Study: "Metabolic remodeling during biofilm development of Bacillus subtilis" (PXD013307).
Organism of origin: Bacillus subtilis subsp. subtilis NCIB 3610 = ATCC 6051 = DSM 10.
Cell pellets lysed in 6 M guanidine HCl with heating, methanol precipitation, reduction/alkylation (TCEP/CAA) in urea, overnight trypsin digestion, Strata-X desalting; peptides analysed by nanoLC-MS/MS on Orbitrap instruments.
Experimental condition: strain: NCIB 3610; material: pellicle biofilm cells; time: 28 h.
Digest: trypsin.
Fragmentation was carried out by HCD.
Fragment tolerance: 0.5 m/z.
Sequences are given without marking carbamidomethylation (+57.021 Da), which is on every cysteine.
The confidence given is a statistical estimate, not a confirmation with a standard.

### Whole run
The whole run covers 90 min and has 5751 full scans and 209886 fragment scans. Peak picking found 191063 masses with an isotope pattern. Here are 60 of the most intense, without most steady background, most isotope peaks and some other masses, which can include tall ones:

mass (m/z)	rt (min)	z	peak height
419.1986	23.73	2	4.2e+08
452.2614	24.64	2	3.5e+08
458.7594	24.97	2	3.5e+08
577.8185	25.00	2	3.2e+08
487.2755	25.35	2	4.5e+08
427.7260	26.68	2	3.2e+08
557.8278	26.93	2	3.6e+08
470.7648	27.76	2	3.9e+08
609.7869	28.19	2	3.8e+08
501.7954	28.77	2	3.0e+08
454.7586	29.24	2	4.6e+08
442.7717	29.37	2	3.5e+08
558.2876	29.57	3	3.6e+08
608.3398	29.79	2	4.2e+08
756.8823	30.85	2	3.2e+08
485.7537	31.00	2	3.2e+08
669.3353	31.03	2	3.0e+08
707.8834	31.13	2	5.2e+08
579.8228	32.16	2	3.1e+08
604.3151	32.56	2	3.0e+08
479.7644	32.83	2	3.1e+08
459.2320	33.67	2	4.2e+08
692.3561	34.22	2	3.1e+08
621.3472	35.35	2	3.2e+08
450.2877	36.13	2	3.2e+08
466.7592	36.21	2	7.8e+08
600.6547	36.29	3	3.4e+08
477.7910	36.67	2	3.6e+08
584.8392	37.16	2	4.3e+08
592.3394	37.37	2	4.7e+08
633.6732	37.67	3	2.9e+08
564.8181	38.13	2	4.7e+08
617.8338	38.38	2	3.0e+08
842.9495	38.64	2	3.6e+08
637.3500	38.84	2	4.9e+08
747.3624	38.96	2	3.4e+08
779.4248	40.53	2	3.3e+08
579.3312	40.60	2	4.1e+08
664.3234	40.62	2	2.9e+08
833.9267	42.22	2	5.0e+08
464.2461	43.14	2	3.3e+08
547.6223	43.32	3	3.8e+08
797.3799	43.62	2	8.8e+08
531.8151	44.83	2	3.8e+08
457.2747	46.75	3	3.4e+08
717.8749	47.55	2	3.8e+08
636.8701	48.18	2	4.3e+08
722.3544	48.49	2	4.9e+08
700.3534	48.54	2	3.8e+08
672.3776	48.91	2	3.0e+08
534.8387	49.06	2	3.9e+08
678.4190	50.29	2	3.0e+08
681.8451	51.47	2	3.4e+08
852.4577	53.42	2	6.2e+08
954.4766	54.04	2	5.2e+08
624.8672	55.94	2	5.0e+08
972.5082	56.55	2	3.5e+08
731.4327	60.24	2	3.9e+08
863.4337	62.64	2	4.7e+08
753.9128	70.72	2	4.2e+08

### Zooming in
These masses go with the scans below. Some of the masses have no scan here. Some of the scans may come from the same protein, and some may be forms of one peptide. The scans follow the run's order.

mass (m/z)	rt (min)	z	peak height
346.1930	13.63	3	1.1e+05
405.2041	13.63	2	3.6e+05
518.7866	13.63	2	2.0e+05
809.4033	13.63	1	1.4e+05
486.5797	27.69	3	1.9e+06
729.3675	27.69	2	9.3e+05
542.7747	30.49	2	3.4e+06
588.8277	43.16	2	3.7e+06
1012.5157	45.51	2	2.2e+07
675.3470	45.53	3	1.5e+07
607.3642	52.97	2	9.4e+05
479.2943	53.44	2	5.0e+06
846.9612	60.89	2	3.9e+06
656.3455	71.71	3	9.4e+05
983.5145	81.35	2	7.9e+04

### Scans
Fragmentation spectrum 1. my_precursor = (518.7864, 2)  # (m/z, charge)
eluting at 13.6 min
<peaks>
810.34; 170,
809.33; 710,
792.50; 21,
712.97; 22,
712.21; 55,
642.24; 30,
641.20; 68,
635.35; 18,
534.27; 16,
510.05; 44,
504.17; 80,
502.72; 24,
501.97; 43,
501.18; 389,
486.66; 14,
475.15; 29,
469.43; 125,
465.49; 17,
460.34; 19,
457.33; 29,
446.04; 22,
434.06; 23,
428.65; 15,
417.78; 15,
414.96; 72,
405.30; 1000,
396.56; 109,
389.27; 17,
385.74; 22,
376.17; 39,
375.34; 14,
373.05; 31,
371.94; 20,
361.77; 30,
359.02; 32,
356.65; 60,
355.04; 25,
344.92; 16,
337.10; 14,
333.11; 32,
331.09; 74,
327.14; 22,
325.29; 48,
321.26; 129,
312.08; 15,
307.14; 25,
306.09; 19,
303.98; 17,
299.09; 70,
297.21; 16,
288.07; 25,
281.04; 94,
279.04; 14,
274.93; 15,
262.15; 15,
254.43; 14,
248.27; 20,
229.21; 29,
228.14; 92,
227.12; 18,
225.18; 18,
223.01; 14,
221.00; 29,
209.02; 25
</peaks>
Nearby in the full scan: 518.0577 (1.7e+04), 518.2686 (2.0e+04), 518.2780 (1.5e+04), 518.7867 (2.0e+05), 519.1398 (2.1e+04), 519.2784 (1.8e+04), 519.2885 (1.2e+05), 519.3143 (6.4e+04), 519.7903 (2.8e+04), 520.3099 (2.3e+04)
Assigned peaks: y7²⁺ at 405.30, y7 at 809.33, y7 M+1 at 810.34, y5²⁺ at 321.26, y8²⁺ at 469.43, b2 at 228.14, y4 at 504.17, y5 at 641.20, y6²⁺ at 356.65, y6 at 712.21, b3 at 325.29, y3 at 376.17, y5 M+1 at 642.24, b3-H2O at 307.14
Sequence: VKPAHQSNR (high, 99%)

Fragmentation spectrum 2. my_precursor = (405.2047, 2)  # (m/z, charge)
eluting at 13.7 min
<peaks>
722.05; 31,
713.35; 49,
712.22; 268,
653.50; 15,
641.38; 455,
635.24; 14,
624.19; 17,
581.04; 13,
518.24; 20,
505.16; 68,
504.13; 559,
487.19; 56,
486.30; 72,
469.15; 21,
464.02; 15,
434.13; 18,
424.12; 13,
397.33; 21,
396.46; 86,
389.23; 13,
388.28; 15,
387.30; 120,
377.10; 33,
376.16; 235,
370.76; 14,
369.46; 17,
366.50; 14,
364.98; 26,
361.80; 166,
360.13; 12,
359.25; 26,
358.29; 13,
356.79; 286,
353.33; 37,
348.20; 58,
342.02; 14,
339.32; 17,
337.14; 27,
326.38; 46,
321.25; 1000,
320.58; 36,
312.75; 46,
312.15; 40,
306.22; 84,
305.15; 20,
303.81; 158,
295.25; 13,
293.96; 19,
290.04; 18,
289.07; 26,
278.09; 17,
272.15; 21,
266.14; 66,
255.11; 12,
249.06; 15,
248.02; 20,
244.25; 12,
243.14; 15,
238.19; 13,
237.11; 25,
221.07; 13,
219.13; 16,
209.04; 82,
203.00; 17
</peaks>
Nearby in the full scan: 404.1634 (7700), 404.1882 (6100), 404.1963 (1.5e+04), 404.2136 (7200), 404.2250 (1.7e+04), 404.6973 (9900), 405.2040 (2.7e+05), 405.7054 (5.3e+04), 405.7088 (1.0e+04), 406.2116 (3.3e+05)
Against scan 1, this peptide measures about 227.16 Da lighter. Shared peaks include scan 1's y3, y4, y5, y5²⁺, y6 and y6²⁺.
Assigned peaks: y5²⁺ at 321.25, y4 at 504.13, y5 at 641.38, y6²⁺ at 356.79, y6 at 712.22, y3 at 376.16, p-H2O²⁺ at 396.46, b3 at 306.22, y4-H2O at 486.30, y4 M+1 at 505.16, y6 M+1 at 713.35, y3 M+1 at 377.10, y2 at 289.07, y2-NH3 at 272.15
Sequence: PAHQSNR (high, 99%)

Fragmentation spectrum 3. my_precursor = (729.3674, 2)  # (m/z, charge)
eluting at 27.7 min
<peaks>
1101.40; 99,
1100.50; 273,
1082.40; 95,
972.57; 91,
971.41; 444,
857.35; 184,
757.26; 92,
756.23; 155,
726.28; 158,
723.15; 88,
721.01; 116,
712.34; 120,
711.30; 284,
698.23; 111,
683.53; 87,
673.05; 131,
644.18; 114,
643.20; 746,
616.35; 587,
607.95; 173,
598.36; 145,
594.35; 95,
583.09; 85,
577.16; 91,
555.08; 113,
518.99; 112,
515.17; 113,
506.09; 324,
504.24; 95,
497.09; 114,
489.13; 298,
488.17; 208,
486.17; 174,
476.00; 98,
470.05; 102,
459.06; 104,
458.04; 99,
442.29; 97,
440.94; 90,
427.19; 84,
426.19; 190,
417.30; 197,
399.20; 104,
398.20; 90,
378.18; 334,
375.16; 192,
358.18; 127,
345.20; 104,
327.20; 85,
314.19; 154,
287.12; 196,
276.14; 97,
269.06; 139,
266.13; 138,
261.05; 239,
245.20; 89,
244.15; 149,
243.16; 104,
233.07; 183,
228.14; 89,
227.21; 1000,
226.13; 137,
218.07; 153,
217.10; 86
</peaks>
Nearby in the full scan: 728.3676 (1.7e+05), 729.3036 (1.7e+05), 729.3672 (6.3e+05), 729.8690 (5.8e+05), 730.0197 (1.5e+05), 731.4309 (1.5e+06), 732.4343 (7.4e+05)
Assigned peaks: b2 at 227.21, y5 at 643.20, y10²⁺ at 616.35, y8 at 971.41, y3 at 378.18, y4 at 506.09, y4-NH3 at 489.13, y9 at 1100.50, y4-H2O at 488.17, y7 at 857.35, y8²⁺ at 486.17, y6 at 756.23, y2 at 218.07, y11²⁺ at 673.05, b3 at 358.18, y5 M+1 at 644.18, y9 M+1 at 1101.40, y9-H2O at 1082.40, y6 M+1 at 757.26, y8 M+1 at 972.57, b5-H2O at 583.09
Sequence: LIMENTLHQCAK (high, 99%)

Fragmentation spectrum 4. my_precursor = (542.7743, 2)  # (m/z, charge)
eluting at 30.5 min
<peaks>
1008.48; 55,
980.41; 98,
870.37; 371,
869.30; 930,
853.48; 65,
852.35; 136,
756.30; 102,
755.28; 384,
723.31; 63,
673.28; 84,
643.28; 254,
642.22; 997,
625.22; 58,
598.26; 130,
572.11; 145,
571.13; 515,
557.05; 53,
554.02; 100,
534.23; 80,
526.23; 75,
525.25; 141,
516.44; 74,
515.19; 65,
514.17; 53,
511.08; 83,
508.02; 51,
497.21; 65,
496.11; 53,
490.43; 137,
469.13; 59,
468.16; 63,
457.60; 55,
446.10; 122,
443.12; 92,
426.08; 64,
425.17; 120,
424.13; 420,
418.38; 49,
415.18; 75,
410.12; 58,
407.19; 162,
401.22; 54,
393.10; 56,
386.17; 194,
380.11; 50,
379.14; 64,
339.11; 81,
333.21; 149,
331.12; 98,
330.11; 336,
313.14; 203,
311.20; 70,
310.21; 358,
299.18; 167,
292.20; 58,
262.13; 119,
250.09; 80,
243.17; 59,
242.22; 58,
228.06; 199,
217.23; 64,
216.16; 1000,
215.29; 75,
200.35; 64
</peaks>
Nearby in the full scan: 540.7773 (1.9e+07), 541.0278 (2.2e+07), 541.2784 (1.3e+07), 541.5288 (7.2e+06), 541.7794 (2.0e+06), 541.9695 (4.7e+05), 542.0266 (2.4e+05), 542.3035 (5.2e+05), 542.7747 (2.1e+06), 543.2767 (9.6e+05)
Assigned peaks: b2 at 216.16, y5 at 642.22, y7 at 869.30, y4 at 571.13, y3 at 424.13, y6 at 755.28, y7 M+1 at 870.37, y2 at 310.21, b3 at 330.11, b3-NH3 at 313.14, y3-NH3 at 407.19, y4 M+1 at 572.11, y7-NH3 at 852.35, y6 M+1 at 756.30, y8-NH3 at 980.41, b4 at 443.12, a4 at 415.18, y7-NH3 M+1 at 853.48, b5-NH3 at 497.21, y2-H2O at 292.20, y5-NH3 at 625.22, b5-H2O at 496.11, b5 at 514.17
Sequence: SQNLAFNYK (high, 99%)

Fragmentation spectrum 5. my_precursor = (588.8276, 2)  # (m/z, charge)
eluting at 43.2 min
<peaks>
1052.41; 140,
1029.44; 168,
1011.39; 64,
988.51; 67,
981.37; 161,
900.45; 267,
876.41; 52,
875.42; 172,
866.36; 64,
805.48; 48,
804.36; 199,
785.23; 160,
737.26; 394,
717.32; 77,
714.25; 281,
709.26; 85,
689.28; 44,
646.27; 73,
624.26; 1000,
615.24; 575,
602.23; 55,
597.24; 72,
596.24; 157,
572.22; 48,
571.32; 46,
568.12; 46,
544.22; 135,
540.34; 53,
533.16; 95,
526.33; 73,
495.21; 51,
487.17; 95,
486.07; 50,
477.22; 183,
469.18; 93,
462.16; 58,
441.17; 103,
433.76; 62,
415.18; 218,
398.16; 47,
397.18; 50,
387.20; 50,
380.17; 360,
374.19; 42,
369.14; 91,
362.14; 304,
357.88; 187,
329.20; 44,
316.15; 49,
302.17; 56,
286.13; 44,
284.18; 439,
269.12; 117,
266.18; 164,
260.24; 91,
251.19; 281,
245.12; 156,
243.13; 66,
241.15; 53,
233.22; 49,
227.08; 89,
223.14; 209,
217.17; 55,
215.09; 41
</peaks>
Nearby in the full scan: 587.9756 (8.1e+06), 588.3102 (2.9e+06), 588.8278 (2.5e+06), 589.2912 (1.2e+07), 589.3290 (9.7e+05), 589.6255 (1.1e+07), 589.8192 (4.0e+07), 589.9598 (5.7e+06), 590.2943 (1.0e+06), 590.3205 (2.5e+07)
Assigned peaks: b3-H2O at 284.18, y8 at 804.36, y9 at 875.42, y5 at 533.16, y2 at 260.24, y7 at 717.32, y6 at 646.27, y10 at 988.51, y2-NH3 at 243.13, y4 at 462.16, b3 at 302.17, y9 M+1 at 876.41, y8 M+1 at 805.48
Sequence: STLASAIASDLK (fairly high, 90%)

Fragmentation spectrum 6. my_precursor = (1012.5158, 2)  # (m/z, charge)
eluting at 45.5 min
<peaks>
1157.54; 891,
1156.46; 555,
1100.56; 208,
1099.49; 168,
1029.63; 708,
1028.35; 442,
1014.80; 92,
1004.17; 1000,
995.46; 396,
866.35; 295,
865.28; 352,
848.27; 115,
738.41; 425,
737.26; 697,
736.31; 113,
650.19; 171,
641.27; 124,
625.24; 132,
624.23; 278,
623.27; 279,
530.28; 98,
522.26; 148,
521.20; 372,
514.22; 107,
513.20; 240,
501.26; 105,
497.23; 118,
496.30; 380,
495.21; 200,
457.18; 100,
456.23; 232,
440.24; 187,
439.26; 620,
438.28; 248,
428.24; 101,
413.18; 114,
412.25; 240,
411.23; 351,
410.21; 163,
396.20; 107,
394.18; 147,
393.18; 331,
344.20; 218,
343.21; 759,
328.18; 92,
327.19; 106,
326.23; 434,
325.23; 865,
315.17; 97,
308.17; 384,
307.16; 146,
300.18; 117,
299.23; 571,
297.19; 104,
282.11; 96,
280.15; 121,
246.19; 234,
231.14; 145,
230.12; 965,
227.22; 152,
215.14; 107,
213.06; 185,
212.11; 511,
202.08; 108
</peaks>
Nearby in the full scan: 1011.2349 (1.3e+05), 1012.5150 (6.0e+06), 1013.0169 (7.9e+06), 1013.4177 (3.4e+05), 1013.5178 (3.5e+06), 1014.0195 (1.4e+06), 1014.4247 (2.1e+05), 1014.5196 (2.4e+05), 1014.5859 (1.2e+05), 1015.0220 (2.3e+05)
Assigned peaks: b2 at 230.12, b3 at 343.21, y6 at 737.26, b4-NH3 at 439.26, y10 at 1156.46, b2-H2O at 212.11, y8 at 1028.35, y6 M+1 at 738.41, b5-NH3 at 496.30, y4 at 521.20, y7 at 865.28, y3 at 393.18, b6-H2O at 623.27, b4-H2O at 438.28, b5 at 513.20, y2 at 246.19, b4 at 456.23, b5-H2O at 495.21, b4-NH3 M+1 at 440.24, y5 at 650.19, y9 at 1099.49, y4 M+1 at 522.26, b6 at 641.27, b5-NH3 M+1 at 497.23, y7-NH3 at 848.27, b7-H2O at 736.31, a2 at 202.08, b5 M+1 at 514.22, a4 at 428.24, a3 at 315.17
Sequence: QTLLGQINGAYQSEQFAR (high, 99%)

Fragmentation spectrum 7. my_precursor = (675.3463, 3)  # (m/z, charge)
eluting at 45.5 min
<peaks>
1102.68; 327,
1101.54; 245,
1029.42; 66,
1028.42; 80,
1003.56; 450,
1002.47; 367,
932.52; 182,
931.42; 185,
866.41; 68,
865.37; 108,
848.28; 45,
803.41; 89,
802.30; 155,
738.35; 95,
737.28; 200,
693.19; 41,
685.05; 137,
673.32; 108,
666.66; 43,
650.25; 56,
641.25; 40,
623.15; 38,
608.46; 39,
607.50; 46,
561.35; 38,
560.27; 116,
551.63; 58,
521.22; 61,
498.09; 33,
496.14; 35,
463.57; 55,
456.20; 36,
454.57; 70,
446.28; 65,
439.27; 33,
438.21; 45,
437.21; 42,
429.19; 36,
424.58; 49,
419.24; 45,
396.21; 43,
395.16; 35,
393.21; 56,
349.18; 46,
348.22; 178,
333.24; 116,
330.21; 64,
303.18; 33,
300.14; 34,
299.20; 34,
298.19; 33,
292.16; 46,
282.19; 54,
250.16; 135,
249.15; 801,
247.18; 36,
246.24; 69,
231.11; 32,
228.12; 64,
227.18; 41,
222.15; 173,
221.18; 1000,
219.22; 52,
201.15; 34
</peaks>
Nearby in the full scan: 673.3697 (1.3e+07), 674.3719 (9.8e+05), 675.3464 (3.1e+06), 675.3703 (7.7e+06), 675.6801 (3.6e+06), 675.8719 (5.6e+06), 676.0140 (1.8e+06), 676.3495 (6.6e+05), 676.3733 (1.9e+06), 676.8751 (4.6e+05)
The same neutral mass as scan 6, at another charge and at about the same time. Recurring here: scan 6's b6, y2, y3, y4, y5, y6, y7 and y8.
Assigned peaks: y6 at 737.28, y7 at 865.37, y6 M+1 at 738.35, y8 at 1028.42, y2 at 246.24, y7 M+1 at 866.41, y8 M+1 at 1029.42, y2-H2O at 228.12, y4 at 521.22, y3 at 393.21, y5 at 650.25, b4-H2O at 438.21, b6 at 641.25, b4 at 456.20
Sequence: QTLLGQINGAYQSEQFAR (fairly high, 90%)

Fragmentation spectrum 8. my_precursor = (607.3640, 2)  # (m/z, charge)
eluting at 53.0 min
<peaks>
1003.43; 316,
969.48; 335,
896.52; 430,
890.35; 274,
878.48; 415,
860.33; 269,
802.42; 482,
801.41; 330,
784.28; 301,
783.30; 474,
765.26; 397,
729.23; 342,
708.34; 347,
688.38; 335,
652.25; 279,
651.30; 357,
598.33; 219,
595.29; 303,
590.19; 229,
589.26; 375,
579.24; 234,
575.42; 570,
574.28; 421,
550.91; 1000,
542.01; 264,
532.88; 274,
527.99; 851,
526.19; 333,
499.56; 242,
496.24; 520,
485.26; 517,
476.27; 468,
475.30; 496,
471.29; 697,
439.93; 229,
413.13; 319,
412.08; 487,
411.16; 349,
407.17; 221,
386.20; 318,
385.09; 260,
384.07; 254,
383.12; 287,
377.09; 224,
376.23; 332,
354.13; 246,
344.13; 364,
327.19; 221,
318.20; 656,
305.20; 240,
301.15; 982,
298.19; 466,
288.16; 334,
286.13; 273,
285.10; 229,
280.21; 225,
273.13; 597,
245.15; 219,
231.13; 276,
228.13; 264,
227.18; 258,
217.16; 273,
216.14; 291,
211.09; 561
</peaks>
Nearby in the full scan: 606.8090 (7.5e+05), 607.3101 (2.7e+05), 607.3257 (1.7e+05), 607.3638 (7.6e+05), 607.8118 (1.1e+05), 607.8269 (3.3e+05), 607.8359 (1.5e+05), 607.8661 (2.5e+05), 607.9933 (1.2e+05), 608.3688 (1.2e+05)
Assigned peaks: none
Sequence: unassigned

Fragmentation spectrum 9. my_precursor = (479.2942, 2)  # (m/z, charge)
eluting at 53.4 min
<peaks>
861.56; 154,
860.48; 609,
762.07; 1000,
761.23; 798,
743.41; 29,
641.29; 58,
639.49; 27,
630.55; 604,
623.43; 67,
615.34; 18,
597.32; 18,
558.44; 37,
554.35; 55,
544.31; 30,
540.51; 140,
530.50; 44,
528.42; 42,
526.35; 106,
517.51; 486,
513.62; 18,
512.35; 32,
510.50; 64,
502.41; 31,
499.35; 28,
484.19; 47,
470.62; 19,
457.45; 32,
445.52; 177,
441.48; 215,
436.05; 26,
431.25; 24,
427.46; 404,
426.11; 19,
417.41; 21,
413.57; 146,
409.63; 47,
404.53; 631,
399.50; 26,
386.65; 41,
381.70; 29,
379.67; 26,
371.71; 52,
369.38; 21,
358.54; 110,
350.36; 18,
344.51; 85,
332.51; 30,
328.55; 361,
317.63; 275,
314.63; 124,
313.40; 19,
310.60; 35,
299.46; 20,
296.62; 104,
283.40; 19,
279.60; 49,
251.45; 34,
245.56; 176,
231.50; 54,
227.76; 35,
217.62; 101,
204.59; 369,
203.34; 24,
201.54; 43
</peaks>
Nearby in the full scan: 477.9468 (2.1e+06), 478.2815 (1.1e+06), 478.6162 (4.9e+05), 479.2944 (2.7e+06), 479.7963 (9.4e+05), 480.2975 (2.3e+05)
Assigned peaks: y4 at 404.53, y8 at 860.48, y6 at 630.55, y5 at 517.51, y2 at 204.59, b3 at 328.55, y3 at 317.63, b4 at 441.48, y8 M+1 at 861.56, b6-H2O at 623.43
Sequence: PVMLISIGK (medium, 80%); else PVMLLSIGK (very low, 20%)

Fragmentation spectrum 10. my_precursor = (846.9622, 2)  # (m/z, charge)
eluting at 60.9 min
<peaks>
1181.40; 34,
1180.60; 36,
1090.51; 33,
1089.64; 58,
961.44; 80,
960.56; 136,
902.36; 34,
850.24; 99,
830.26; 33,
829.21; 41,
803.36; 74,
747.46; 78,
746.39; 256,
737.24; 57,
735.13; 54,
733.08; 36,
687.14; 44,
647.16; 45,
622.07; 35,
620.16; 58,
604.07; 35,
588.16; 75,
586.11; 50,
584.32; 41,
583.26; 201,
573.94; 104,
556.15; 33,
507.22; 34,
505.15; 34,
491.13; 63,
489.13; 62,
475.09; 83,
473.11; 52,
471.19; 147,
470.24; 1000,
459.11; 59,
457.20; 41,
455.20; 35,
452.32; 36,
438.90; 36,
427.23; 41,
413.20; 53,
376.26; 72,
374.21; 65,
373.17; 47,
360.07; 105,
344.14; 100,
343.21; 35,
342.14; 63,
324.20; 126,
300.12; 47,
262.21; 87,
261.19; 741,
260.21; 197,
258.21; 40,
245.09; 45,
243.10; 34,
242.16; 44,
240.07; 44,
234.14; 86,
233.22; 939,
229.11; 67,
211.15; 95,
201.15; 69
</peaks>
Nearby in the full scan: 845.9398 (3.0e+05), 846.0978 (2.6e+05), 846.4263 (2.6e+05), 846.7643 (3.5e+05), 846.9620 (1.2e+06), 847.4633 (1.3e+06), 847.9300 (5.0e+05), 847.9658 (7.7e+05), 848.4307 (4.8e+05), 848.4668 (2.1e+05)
Assigned peaks: y4 at 470.24, a2 at 233.22, b2 at 261.19, y6 at 746.39, y5 at 583.26, y2 at 260.21, y8 at 960.56, y8 M+1 at 961.44, y6 M+1 at 747.46, b3 at 374.21, b4 at 489.13, y9 at 1089.64, b5-H2O at 586.11, y3 at 373.17, y2-H2O at 242.16, y5 M+1 at 584.32, y4-H2O at 452.32, y9 M+1 at 1090.51
Sequence: IFIDDEDVYLPILK (high, 99%)

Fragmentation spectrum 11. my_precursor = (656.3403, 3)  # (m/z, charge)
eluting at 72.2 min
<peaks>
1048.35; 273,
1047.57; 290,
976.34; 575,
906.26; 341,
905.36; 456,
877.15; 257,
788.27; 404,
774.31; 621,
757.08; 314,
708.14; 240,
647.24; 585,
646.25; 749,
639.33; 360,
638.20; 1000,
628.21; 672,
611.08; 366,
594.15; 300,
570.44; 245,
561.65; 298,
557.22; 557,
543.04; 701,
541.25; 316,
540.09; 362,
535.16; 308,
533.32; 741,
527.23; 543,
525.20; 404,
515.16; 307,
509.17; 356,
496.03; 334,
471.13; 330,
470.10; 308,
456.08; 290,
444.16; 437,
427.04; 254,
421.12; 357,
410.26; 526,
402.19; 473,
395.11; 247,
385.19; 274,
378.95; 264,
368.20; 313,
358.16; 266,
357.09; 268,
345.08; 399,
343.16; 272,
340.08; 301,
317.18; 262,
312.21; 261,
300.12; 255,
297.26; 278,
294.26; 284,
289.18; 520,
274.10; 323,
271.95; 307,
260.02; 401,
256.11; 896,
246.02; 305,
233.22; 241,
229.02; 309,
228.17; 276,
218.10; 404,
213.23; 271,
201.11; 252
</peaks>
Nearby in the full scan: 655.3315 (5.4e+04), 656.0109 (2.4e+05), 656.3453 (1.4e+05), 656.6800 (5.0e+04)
Assigned peaks: y6 at 646.25, y5 at 533.32, y7 at 774.31, y9 at 976.34, y3 at 289.18, y4 at 402.19, y8 at 905.36, y2 at 218.10, b4 at 421.12, b10²⁺ at 496.03, b3 at 274.10, a3 at 246.02, y10 at 1047.57, y4-NH3 at 385.19, y2-NH3 at 201.11
Sequence: DSAFLNASLAAMQLMIAAK isolated at M+1 (low, 45%); else DSAFLN[+0.9840]ASLAAMQLMIAAK (very low, 35%)

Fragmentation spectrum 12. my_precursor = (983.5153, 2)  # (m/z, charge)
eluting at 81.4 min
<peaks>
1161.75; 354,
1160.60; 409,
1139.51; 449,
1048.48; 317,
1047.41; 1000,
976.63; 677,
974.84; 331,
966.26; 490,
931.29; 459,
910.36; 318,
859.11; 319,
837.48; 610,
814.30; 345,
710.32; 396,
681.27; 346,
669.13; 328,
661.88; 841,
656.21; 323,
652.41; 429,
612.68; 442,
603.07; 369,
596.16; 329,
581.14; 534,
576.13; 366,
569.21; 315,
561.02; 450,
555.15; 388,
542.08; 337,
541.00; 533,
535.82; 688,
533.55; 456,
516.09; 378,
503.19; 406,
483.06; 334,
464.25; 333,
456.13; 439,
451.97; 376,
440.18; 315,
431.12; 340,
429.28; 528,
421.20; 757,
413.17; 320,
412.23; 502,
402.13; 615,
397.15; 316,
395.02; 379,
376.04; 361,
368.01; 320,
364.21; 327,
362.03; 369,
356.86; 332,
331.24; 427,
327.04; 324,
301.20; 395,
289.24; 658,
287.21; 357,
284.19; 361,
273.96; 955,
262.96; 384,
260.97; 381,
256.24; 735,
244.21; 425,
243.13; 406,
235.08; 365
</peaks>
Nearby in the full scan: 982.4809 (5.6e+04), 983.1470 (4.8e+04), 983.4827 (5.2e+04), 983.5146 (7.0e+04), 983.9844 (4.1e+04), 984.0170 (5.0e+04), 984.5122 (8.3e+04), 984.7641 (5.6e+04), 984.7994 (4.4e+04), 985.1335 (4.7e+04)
Assigned peaks: y10 at 1047.41, b3 at 273.96, b4 at 421.20, y9 at 976.63, y3 at 289.24, y4 at 402.13, y11 at 1160.60, y11 M+1 at 1161.75, p-H2O²⁺ at 974.84, y10 M+1 at 1048.48
Sequence: DSAFLNASLAAMQLMIAAK (fairly high, 90%)

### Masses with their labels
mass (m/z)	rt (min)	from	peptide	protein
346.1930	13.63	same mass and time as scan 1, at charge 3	VKPAHQSNR	yodC
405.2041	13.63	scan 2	PAHQSNR	yodC
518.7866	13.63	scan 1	VKPAHQSNR	yodC
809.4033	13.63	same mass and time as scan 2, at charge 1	PAHQSNR	yodC
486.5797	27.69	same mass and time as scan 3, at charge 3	LIMENTLHQCAK	rsbRC
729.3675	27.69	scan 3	LIMENTLHQCAK	rsbRC
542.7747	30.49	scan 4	SQNLAFNYK	rsbRC
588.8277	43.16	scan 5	STLASAIASDLK	rsbRC
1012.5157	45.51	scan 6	QTLLGQINGAYQSEQFAR	yodC
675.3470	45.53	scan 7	QTLLGQINGAYQSEQFAR	yodC
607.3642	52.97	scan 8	unknown	-
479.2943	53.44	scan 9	PVMLISIGK (I or L uncertain)	yodC (or a close relative)
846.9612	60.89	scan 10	IFIDDEDVYLPILK	rsbRC
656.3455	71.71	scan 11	DSAFLNASLAAMQLMIAAK isolated at M+1 (only a guess)	yodC, if the peptide is right
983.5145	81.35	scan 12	DSAFLNASLAAMQLMIAAK	yodC

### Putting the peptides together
- Scans 1, 2, 6, 7, 9 and 12: 5 peptides of Putative NAD(P)H nitroreductase YodC (yodC, P81102). These scans cover residues 109-145, 174-182 and 184-192 of its 202 residues. 1 of the peptides could also come from a close relative. Scan 11 may belong here too.
- Scans 3, 4, 5 and 10: 4 peptides of RsbT co-antagonist protein RsbRC (rsbRC, O31856). These scans cover residues 48-56, 60-73, 191-202 and 267-278 of its 282 residues.